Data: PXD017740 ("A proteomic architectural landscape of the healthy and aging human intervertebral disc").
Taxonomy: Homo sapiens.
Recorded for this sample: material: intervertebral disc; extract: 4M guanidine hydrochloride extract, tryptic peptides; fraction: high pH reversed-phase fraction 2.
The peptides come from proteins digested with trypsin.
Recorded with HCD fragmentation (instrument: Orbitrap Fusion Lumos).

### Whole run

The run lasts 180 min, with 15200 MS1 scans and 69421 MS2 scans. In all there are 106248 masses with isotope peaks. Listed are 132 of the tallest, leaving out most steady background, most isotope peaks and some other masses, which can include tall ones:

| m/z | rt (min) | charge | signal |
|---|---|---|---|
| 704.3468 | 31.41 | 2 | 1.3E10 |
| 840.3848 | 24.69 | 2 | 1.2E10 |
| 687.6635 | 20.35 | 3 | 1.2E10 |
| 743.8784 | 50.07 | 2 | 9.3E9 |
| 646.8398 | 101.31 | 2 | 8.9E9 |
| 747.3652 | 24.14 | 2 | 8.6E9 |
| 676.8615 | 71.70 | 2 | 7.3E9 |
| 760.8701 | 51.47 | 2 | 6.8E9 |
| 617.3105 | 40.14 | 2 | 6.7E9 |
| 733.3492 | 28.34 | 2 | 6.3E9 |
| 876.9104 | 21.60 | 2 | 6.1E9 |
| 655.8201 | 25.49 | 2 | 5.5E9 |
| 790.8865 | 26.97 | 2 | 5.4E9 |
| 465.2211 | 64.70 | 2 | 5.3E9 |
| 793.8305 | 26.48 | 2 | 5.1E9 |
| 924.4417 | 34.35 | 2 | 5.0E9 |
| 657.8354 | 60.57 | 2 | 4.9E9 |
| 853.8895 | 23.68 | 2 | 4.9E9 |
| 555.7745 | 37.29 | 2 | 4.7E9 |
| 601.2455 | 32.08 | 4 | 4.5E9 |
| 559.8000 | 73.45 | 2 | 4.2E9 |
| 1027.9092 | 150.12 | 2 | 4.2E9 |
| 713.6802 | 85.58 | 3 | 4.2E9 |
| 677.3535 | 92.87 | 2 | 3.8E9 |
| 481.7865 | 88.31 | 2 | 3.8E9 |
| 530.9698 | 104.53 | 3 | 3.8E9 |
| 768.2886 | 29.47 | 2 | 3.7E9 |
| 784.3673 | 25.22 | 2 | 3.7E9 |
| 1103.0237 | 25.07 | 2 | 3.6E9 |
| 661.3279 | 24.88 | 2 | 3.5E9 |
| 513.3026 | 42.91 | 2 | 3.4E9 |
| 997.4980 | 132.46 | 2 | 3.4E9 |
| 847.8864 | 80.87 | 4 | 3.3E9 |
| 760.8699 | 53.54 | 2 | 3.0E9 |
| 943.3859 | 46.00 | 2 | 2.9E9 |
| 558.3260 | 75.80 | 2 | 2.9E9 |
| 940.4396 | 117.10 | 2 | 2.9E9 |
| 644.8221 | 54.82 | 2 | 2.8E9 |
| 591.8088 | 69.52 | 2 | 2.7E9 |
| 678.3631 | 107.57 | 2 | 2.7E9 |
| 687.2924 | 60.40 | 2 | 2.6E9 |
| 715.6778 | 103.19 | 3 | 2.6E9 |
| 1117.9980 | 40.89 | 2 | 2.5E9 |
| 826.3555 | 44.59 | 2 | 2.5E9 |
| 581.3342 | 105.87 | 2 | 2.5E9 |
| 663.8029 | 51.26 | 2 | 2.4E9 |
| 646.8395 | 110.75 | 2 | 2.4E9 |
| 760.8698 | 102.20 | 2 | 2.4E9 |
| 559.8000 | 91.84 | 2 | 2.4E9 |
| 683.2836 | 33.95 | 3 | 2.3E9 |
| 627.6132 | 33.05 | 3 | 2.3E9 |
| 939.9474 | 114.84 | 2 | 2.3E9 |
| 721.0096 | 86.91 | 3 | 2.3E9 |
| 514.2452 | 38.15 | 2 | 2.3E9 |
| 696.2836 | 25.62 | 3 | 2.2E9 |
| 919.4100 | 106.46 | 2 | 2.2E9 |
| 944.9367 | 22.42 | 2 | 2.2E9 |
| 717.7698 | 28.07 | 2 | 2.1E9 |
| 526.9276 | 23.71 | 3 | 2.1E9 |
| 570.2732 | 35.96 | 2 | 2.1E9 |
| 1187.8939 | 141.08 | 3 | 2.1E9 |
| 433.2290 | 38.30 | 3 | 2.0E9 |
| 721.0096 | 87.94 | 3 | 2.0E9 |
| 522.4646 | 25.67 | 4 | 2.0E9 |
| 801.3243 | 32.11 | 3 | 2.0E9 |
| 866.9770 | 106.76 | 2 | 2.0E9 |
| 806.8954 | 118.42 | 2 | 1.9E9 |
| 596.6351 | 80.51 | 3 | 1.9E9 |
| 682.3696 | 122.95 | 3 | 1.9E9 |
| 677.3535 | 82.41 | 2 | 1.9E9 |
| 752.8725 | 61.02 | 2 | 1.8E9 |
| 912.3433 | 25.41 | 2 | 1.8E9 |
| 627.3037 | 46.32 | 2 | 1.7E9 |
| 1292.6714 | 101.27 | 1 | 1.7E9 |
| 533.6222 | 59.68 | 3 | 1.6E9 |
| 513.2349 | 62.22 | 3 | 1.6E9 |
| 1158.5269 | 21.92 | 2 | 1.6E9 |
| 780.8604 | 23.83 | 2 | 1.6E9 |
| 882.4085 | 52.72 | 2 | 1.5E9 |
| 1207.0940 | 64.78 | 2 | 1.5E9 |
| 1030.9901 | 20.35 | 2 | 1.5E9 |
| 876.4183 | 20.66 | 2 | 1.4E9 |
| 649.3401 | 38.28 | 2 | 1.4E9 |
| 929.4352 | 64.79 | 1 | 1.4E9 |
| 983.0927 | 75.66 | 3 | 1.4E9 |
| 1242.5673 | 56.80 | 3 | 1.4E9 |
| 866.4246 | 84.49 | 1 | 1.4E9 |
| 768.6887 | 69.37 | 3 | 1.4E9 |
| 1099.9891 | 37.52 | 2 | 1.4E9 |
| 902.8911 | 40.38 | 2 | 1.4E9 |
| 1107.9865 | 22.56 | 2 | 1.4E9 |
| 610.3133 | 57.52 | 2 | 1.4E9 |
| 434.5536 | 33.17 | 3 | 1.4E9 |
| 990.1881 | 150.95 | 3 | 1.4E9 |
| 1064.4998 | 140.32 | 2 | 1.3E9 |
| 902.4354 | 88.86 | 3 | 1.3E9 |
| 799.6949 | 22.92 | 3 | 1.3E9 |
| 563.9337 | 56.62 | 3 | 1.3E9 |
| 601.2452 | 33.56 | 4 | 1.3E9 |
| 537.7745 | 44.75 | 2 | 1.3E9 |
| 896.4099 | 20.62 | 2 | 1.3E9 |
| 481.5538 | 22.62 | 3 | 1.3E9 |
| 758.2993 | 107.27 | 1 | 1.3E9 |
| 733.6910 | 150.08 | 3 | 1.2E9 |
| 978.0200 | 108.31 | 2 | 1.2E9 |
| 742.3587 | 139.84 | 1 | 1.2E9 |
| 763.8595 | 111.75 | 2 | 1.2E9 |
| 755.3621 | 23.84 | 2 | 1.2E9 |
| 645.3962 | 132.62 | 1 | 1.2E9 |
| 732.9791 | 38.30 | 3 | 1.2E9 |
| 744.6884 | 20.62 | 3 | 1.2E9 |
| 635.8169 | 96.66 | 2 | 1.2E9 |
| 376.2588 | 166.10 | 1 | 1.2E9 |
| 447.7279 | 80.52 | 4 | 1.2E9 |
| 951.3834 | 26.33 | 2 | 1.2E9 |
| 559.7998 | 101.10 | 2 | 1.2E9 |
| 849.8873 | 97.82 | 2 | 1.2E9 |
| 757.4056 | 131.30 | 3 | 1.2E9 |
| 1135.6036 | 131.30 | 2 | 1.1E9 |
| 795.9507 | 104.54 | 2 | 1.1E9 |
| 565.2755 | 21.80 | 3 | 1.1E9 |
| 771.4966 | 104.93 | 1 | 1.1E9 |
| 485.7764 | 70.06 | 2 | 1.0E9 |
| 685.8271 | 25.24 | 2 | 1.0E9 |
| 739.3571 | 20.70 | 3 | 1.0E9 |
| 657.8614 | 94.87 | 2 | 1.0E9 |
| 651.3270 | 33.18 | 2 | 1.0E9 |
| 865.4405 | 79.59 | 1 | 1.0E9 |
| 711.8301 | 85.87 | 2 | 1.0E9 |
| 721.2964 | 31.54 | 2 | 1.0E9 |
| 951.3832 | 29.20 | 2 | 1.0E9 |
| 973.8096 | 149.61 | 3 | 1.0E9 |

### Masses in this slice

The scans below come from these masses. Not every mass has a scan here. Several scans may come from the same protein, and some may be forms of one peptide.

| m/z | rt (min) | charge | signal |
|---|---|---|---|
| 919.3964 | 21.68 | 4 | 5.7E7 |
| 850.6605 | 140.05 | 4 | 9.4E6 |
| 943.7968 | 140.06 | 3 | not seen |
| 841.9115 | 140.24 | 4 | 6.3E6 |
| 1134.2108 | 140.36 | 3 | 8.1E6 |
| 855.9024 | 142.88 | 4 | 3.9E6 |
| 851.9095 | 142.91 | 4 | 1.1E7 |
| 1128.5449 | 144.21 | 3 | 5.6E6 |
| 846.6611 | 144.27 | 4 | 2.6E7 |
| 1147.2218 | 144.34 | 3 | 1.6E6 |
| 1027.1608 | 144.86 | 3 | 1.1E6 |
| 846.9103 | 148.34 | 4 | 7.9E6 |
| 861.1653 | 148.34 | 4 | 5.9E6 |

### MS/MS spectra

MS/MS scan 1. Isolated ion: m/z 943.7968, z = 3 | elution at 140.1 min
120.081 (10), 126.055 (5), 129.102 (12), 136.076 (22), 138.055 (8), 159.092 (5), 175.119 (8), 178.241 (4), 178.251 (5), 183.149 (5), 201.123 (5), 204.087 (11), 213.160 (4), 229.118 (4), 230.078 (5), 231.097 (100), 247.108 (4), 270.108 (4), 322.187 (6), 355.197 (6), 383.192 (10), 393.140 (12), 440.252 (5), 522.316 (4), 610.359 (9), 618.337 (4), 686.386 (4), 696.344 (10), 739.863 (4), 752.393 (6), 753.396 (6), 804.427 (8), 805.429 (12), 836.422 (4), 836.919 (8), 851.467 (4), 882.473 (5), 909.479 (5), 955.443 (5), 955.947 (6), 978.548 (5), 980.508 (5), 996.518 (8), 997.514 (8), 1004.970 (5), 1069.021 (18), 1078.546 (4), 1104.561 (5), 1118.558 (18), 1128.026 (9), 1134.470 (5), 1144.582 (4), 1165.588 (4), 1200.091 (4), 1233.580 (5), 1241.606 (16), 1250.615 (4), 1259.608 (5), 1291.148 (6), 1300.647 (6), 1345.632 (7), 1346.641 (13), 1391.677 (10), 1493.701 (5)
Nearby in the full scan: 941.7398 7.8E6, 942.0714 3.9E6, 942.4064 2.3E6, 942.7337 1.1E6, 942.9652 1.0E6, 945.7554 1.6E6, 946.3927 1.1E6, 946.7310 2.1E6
Ranking:
1. KVPDGLPSALEQLYMEHNNVYTVPD (high)
Peak labels:
y2	231.10
immonium Y	136.08
b19++	1069.02
b20++	1118.56
b22-H2O++	1241.61
int(PDGL)	383.19
b6	610.36
b23-H2O++	1291.15
int(GLPS)	355.20
b4	440.25
b21++	1200.09
b22++	1250.62
int(PDG)	270.11
b12++	618.34

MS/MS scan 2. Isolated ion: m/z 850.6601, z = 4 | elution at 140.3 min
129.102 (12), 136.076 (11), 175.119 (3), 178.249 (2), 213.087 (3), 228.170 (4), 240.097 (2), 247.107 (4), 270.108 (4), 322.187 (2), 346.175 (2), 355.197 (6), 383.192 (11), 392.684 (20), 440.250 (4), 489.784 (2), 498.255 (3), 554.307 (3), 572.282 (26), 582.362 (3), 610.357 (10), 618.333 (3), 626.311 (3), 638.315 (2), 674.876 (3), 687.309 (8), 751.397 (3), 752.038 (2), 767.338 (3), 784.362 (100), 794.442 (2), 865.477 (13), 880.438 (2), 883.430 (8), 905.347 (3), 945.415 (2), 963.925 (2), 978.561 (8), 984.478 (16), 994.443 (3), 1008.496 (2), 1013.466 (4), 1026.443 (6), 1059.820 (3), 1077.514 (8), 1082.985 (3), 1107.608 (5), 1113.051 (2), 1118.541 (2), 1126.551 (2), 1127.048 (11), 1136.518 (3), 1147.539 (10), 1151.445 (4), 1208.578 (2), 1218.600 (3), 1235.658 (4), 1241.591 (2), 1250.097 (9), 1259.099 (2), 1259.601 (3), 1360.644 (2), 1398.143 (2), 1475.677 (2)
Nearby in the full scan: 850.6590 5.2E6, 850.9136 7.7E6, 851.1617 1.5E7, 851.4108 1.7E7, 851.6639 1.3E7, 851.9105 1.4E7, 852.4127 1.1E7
Against scan 1, this peptide measures about 570.24 Da heavier. Recurring here: scan 1's b4, b6 and b12++.
Ranking:
1. KVPDGLPSALEQLYM[Oxidation]EHN[Deamidated]NVYTVPDSYFR (moderate)
2. KVPDGLPSALEQLYM[Oxidation]EHNN[Deamidated]VYTVPDSYFR (very low)
Peak labels for the leading candidate:
y6	784.36
y4	572.28
y6++	392.68
y8	984.48
b9	865.48
immonium Y	136.08
int(PDGL)	383.19
b20++	1127.05
y9	1147.54
b6	610.36
b22-H2O++	1250.10
y5	687.31
b19++	1077.51
b10	978.56
y7	883.43
int(GLPS)	355.20
y16++	1026.44
b11	1107.61
b12	1235.66
b4	440.25
b2	228.17
int(PDG)	270.11
b12++	618.33
b22++ 13C	1259.60
y6-NH3	767.34
int(PD)	213.09
b11++	554.31
b13++	674.88
y17++	1082.99
y1	175.12
int(PSALEQ)	626.31
y16-CH4SO++	994.44
a6	582.36
int(PSALE)	498.26
b21++	1208.58
y12	1475.68
b20-NH3++	1118.54
b8	794.44
y11	1360.64
b22++	1259.10
y2	322.19
b10++	489.78

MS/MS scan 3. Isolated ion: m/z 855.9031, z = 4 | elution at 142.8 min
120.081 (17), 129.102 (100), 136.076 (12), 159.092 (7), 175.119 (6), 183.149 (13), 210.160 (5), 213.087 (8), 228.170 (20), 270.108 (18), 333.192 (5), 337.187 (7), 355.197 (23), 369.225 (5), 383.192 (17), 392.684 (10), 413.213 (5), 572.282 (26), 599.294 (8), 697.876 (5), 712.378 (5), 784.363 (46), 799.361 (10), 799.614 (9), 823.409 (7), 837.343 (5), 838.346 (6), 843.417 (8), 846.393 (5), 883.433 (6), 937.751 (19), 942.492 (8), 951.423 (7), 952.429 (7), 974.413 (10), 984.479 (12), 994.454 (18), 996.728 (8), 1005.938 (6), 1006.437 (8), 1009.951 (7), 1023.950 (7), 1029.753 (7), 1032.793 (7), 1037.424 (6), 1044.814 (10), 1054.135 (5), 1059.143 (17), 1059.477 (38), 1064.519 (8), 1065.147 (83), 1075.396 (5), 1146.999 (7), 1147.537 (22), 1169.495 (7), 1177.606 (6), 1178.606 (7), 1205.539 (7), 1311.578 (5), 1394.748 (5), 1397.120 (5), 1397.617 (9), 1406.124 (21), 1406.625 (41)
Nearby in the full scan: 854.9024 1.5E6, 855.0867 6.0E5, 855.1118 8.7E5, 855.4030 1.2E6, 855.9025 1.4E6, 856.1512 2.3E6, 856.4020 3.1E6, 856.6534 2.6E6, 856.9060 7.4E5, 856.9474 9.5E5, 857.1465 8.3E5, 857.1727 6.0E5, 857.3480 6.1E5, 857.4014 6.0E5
Ranking:
1. KVPDGLPSALEQLYMEHNNVYTVPDSYFR plus a potassium ion in place of a proton (+37.956 Da), site not determined (low)
Peak labels:
y27+++	1065.15
y6	784.36
y23++ 13C	1406.63
y4	572.28
int(GLPS)	355.20
y9	1147.54
y23++	1406.12
b2	228.17
y23+++	937.75
int(PDG)	270.11
y25+++	994.45
immonium F	120.08
int(PDGL)	383.19
y8	984.48
immonium Y	136.08
y6++	392.68
y23-NH3++	1397.62
y26+++	1032.79
y1	175.12
y7	883.43
b2-H2O	210.16
y23-H2O++	1397.12

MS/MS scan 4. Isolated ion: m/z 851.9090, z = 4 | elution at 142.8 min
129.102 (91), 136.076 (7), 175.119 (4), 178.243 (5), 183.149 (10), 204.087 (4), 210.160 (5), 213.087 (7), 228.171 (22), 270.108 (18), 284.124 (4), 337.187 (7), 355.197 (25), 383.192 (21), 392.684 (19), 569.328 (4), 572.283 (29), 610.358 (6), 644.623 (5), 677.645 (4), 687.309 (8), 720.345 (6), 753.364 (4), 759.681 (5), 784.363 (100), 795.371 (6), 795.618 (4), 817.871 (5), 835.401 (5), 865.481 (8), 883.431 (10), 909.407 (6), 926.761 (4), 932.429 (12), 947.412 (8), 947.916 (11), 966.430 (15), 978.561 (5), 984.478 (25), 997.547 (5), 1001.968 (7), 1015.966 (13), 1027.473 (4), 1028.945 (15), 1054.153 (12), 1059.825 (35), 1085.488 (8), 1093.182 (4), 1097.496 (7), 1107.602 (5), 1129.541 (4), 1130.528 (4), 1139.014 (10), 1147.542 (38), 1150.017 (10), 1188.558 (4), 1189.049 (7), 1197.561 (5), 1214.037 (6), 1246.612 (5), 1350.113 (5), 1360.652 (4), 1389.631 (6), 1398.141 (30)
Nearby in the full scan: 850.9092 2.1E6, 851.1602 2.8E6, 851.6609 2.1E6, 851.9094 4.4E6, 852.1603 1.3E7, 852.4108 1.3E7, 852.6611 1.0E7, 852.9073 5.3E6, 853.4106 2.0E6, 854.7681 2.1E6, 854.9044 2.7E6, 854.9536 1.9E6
Ranking:
1. KVPDGLPSALEQLYMEHNNVYTVPDSYFR with a sodium ion in place of a proton (+21.982 Da) (unlocalised) (high)
Peak labels:
y6	784.36
y9	1147.54
y27+++	1059.83
y23++	1398.14
y4	572.28
y8	984.48
int(GLPS)	355.20
b2	228.17
int(PDGL)	383.19
y6++	392.68
int(PDG)	270.11
y16++	1028.95
y23+++	932.43
y15++ 13C	947.92
y7	883.43
y17++	1085.49
b9	865.48
y5	687.31
y15++	947.41
int(PD)	213.09
immonium Y	136.08
b6	610.36
b19+++	720.35
y19++	1214.04
y23-NH3++	1389.63
y10	1246.61
b10	978.56
b2-H2O	210.16
b11	1107.60
y11	1360.65
b20+++	753.36
y1	175.12
b20++	1129.54
y26+++	1027.47

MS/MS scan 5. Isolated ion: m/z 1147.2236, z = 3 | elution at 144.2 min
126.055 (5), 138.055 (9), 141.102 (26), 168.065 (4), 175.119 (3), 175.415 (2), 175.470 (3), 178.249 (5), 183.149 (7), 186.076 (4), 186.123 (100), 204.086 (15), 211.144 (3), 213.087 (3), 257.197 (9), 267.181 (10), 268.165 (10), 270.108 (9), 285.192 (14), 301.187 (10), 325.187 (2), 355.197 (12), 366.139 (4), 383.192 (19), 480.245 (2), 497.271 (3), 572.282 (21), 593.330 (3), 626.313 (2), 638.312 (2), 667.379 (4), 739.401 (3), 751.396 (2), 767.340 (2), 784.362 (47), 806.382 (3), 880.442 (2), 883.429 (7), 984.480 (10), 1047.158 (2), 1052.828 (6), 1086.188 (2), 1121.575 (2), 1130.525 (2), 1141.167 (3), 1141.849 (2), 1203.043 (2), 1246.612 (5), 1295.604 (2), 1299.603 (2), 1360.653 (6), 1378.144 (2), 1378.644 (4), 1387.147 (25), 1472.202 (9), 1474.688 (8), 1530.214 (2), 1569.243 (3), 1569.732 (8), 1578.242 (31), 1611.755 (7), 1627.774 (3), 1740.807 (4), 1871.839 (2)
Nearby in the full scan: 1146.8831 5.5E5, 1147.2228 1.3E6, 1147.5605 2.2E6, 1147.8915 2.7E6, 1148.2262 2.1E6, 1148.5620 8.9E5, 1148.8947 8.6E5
Against scan 4, this peptide measures about 35.04 Da heavier. The peaks in common include scan 4's y1, y4, y6, y7, y8, y10 and y11.
Ranking:
1. [Carbamidomethyl]-KVPDGLPSALEQLYMEHNNVYTVPDSYFR (moderate)
2. K[Carbamidomethyl]VPDGLPSALEQLYMEHNNVYTVPDSYFR (very low)
Peak labels for the leading candidate:
b1	186.12
y6	784.36
y27++	1578.24
y23++	1387.15
y4	572.28
int(PDGL)	383.19
b2	285.19
int(GLPS)	355.20
b2-H2O	267.18
y8	984.48
b2-NH3	268.17
int(PDG)	270.11
y25++	1472.20
a2	257.20
y27-NH3++	1569.73
y12	1474.69
y7	883.43
int(LP-CO)	183.15
y13	1611.76
y11	1360.65
y10	1246.61
y23-NH3++	1378.64
y14	1740.81
b6	667.38
y13++	806.38
y27-H2O++	1569.24
y1	175.12
int(LP)	211.14
y28++	1627.77
int(PD)	213.09
b4	497.27
y15	1871.84
int(PSALEQ)	626.31
b6-H2O++	325.19
y19++	1203.04
y23-H2O++	1378.14
y6-NH3	767.34
b4-NH3	480.25
y9-NH3	1130.53

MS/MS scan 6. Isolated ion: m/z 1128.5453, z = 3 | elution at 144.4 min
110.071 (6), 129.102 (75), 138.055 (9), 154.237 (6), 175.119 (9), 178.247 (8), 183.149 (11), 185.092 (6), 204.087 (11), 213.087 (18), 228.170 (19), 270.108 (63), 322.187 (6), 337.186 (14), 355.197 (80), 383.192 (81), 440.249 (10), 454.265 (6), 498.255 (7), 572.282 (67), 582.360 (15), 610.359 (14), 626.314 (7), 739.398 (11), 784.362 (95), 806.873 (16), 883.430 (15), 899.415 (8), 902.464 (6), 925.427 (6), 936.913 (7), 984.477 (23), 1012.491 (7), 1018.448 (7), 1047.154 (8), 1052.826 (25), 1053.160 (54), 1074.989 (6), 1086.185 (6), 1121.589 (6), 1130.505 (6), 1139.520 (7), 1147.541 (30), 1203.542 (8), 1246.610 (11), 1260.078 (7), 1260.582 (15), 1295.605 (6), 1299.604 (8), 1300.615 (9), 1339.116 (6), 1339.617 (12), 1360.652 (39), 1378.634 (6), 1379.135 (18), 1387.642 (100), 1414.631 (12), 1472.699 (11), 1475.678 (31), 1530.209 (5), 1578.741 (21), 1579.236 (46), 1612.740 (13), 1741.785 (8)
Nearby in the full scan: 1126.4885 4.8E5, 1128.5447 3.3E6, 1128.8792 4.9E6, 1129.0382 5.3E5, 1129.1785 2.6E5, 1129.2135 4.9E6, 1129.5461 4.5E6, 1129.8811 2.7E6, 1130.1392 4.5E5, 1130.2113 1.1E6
Against scan 4, this peptide measures about 20.99 Da lighter. The peaks in common include scan 4's y1, y4, y6, y7, y8, y9, y10 and y11. Shifted by that mass, divided by the ion's charge: scan 4's y15++ to 936.91, y16++ to 1018.45, y17++ to 1074.99, y19++ to 1203.54, y23++ to 1387.64.
Ranking:
1. KVPDGLPSALEQLYMEHN[Deamidated]NVYTVPDSYFR (very high)
Peak labels:
y23++	1387.64
y6	784.36
int(PDGL)	383.19
int(GLPS)	355.20
y4	572.28
int(PDG)	270.11
y27+++ 13C	1053.16
y27++ 13C	1579.24
y11	1360.65
y12	1475.68
y9	1147.54
y27+++	1052.83
y8	984.48
y27++	1578.74
b2	228.17
y23-NH3++	1379.14
int(PD)	213.09
y13++	806.87
a6	582.36
y20++ 13C	1260.58
y7	883.43
b6	610.36
y13	1612.74
y22++ 13C	1339.62
y25++	1472.70
y10	1246.61
b4	440.25
y1	175.12
y14	1741.79
y19++	1203.54
int(PSALEQ)	626.31
y16++	1018.45
b18++	1012.49
y15++	936.91
int(PSALE)	498.26
y20++	1260.08
y9-NH3	1130.51
y22++	1339.12
immonium H	110.07
y17++	1074.99
int(PS)	185.09
y21++	1295.61
y23-H2O++	1378.63
y2	322.19
y26++	1530.21

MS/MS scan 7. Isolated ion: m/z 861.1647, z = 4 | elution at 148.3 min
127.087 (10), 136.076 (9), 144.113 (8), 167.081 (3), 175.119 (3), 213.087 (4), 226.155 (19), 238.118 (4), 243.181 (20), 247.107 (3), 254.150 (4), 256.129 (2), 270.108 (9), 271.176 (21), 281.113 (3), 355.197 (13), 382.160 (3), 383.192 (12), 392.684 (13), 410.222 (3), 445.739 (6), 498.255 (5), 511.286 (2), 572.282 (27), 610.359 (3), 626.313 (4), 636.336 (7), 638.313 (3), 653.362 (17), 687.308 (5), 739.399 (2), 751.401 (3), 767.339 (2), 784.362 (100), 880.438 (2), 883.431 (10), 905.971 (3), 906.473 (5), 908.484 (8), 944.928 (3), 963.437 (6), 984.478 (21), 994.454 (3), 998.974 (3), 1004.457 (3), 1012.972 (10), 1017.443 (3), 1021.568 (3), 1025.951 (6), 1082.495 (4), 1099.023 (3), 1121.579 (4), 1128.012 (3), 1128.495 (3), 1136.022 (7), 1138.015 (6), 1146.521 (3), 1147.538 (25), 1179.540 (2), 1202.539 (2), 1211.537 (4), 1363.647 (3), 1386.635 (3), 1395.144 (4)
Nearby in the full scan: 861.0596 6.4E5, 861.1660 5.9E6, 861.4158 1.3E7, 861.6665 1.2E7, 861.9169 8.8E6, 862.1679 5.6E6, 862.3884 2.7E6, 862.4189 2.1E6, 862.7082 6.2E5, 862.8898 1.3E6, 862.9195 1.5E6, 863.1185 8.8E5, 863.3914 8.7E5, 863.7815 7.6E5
Against scan 4, the neutral mass is about 37.02 Da heavier. Shared peaks include that scan's y1, y4, y5, y6, y6++, y7, y8 and y9.
Ranking:
1. [Carbamyl]-KVPDGLPSALEQLYM[Oxidation]EHNNVYTVPDSYFR (low)
2. K[Carbamyl]VPDGLPSALEQLYM[Oxidation]EHNNVYTVPDSYFR (very low)
Peak labels for the leading candidate:
y6	784.36
y4	572.28
y9	1147.54
y8	984.48
b2	271.18
a2	243.18
b6	653.36
int(GLPS)	355.20
y6++	392.68
int(PDGL)	383.19
b2-H2O++	127.09
y7	883.43
int(PDG)	270.11
immonium Y	136.08
b9	908.48
a1	144.11
b6-NH3	636.34
b9-H2O++	445.74
y18-NH3++	1138.02
y16++	1025.95
y5	687.31
int(PSALE)	498.26
int(PD)	213.09
int(PSALEQ)	626.31
y23++	1395.14
int(PSA-H2O)	238.12
y17++	1082.50
b2-NH3	254.15
y16-NH3++	1017.44
y18++	1146.52
y23-NH3++	1386.64
y1	175.12
b8-H2O++	410.22
b10	1021.57
y6-NH3	767.34
y19-NH3++	1202.54
int(PSA)	256.13
b10++	511.29

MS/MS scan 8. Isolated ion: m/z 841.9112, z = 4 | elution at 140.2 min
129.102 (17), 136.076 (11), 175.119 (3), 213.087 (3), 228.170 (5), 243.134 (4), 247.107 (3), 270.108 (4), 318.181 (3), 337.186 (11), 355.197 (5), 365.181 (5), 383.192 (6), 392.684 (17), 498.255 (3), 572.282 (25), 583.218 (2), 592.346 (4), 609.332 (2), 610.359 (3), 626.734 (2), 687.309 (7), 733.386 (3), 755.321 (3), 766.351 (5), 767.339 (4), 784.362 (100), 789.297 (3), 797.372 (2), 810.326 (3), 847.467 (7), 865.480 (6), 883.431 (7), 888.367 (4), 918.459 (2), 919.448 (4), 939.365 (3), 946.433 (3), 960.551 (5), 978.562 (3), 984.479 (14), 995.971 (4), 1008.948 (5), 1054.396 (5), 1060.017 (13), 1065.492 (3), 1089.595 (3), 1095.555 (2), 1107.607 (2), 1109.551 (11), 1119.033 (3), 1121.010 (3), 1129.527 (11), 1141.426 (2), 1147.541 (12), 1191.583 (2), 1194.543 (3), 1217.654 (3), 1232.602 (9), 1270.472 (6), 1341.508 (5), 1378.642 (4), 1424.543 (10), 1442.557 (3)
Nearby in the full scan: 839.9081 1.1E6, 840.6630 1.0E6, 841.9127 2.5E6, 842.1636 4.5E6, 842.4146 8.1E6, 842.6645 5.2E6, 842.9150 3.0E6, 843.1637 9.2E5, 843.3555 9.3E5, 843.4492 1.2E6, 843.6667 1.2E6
Ranking: no confident match

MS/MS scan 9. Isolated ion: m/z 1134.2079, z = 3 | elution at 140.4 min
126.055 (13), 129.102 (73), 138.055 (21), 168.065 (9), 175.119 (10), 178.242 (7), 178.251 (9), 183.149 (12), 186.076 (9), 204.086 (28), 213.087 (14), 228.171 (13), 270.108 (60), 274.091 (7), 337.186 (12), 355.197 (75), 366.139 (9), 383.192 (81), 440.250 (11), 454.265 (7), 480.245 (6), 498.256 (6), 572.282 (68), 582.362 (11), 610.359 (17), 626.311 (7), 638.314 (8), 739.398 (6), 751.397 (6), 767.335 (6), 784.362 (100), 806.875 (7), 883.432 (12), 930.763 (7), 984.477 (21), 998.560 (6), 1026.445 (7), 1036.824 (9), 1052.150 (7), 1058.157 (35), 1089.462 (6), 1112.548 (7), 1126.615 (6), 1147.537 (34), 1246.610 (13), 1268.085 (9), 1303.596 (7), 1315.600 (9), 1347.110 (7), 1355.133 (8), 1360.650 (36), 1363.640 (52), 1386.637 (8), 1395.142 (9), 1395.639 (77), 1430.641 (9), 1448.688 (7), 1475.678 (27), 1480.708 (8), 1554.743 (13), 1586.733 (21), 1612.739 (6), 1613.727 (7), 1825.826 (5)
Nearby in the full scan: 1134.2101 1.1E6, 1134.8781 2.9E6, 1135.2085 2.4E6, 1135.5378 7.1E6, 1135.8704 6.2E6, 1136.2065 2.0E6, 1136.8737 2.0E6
Ranking:
1. KVPDGLPSALEQLYM[Oxidation]EHN[Deamidated]NVYTVPDSYFR selected as M+1 (high)
Peak labels:
y6	784.36
int(PDGL)	383.19
y23++	1395.64
int(GLPS)	355.20
y4	572.28
int(PDG)	270.11
y23-CH4SO++	1363.64
y11	1360.65
y27+++	1058.16
y9	1147.54
y12	1475.68
y8	984.48
y27++	1586.73
b6	610.36
int(PD)	213.09
b2	228.17
y10	1246.61
y7	883.43
a6	582.36
b4	440.25
y1	175.12
y20++	1268.09
y23-H2O++	1386.64
y22++	1347.11
int(PSALEQ)	626.31
precursor-CH4SO+++	1112.55
y21++	1303.60
y16++	1026.45
y13++	806.88
y13	1612.74
b5-NH3	480.25
y6-NH3	767.34
int(PSALE)	498.26

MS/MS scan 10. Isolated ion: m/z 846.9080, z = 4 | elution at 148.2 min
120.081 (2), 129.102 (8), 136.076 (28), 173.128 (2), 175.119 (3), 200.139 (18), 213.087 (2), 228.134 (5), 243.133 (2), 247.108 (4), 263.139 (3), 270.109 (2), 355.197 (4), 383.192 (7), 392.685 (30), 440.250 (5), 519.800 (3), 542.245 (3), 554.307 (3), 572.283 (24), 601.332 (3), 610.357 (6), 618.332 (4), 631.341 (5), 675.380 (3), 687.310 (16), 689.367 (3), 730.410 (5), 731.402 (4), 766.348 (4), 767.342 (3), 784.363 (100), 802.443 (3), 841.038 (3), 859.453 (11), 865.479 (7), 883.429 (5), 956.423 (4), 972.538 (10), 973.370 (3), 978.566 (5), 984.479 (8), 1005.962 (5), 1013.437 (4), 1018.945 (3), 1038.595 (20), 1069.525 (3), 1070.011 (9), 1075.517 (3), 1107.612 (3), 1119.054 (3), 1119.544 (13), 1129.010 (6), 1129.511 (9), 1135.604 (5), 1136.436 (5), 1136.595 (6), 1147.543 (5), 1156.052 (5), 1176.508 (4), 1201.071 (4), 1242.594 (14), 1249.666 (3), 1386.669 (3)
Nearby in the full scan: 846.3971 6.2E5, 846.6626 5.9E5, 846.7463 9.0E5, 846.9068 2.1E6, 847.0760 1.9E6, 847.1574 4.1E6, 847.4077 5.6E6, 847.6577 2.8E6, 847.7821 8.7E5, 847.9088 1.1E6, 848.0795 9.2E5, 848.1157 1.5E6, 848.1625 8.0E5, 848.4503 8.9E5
Compared with scan 6, the neutral mass is about 0.99 Da heavier. The peaks in common include that scan's b4, b6, y1, y4, y6, y7, y8 and y9. Shifted by that mass, divided by the ion's charge: scan 6's y16++ to 1018.95.
Ranking:
1. KVPDGLPSALEQLYMEHN[Deamidated]N[Deamidated]VYTVPDSYFR (high)
Peak labels:
y6	784.36
y6++	392.69
immonium Y	136.08
y4	572.28
y5	687.31
b22-H2O++	1242.59
b20++	1119.54
b19++	1070.01
y8	984.48
b9	865.48
int(PDGL)	383.19
b6	610.36
b4	440.25
y7	883.43
b10	978.57
y9	1147.54
b12++	618.33
y6-H2O	766.35
int(GLPS)	355.20
b21++	1201.07
y1	175.12
b11	1107.61
int(VY)	263.14
y6-NH3	767.34
y16++	1018.95
b11++	554.31
int(PDG)	270.11
int(PD)	213.09
int(LE)	243.13
immonium F	120.08

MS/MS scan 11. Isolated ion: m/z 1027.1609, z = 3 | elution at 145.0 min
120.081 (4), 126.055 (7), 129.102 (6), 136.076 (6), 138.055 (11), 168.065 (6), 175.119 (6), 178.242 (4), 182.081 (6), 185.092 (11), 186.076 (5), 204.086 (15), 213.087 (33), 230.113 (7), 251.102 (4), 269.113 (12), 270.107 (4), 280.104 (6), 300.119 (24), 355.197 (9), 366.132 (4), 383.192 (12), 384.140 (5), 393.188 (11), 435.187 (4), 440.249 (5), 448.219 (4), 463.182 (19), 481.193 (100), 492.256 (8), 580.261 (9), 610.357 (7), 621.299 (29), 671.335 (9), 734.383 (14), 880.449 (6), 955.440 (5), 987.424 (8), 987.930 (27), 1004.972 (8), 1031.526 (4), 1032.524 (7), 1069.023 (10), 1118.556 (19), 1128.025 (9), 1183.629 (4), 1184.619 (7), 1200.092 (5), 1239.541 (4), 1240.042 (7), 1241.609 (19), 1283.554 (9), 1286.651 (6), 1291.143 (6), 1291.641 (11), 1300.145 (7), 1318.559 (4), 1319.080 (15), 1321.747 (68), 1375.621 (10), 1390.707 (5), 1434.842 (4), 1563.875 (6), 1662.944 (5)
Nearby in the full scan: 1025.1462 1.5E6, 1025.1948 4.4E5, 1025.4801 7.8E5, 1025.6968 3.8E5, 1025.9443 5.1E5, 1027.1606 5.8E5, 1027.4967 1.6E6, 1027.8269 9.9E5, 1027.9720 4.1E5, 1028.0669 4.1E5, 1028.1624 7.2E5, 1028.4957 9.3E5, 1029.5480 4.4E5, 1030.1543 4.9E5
Against scan 1, this peptide measures about 250.09 Da heavier. Shared peaks include scan 1's b4, b6, b19++, b20++ and b21++. Shifted by that mass: scan 1's y2 to 481.19 (y4 here).
Ranking:
1. KVPDGLPSALEQLYMEHNNVYTVPDSY (high)
Peak labels:
y4	481.19
int(PDS)	300.12
b20++	1118.56
b22-H2O++	1241.61
y4-H2O	463.18
y2	269.11
int(PDGL)	383.19
b23-NH3++	1291.64
b19++	1069.02
int(GLPS)	355.20
y5	580.26
b6	610.36
b23++	1300.15
b23-H2O++	1291.14
immonium Y	136.08
y1	182.08
y3	384.14
b4	440.25
b21++	1200.09
int(PDG)	270.11
y2-H2O	251.10
y3-H2O	366.13

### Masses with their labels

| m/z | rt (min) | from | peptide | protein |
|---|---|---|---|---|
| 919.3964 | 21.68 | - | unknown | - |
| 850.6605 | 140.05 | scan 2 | KVPDGLPSALEQLYM[Oxidation]EHN[Deamidated]NVYTVPDSYFR (site uncertain) | FMOD |
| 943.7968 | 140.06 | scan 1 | KVPDGLPSALEQLYMEHNNVYTVPD | FMOD |
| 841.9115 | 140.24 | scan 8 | unknown | - |
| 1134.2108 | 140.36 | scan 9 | KVPDGLPSALEQLYM[Oxidation]EHN[Deamidated]NVYTVPDSYFR selected as M+1 | FMOD |
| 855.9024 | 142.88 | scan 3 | KVPDGLPSALEQLYMEHNNVYTVPDSYFR plus a potassium ion in place of a proton (+37.956 Da), site not determined (only a guess) | FMOD, if the peptide is right |
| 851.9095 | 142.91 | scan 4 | KVPDGLPSALEQLYMEHNNVYTVPDSYFR plus a sodium ion in place of a proton (+21.982 Da), site not determined | FMOD |
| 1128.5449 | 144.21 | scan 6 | KVPDGLPSALEQLYMEHN[Deamidated]NVYTVPDSYFR | FMOD |
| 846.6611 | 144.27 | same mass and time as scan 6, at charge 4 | KVPDGLPSALEQLYMEHN[Deamidated]NVYTVPDSYFR | FMOD |
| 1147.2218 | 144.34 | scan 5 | [Carbamidomethyl]-KVPDGLPSALEQLYMEHNNVYTVPDSYFR (site uncertain) | FMOD |
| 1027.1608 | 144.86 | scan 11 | KVPDGLPSALEQLYMEHNNVYTVPDSY | FMOD |
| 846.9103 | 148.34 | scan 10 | KVPDGLPSALEQLYMEHN[Deamidated]N[Deamidated]VYTVPDSYFR | FMOD |
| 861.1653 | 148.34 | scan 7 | [Carbamyl]-KVPDGLPSALEQLYM[Oxidation]EHNNVYTVPDSYFR (site uncertain) | FMOD |

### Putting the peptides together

- Scans 1, 2, 4, 5, 6, 7, 9, 10 and 11: 3 peptides of Fibromodulin (FMOD, Q06828). These scans cover residues 237-265 of its 376 residues. Scan 3 may belong here too.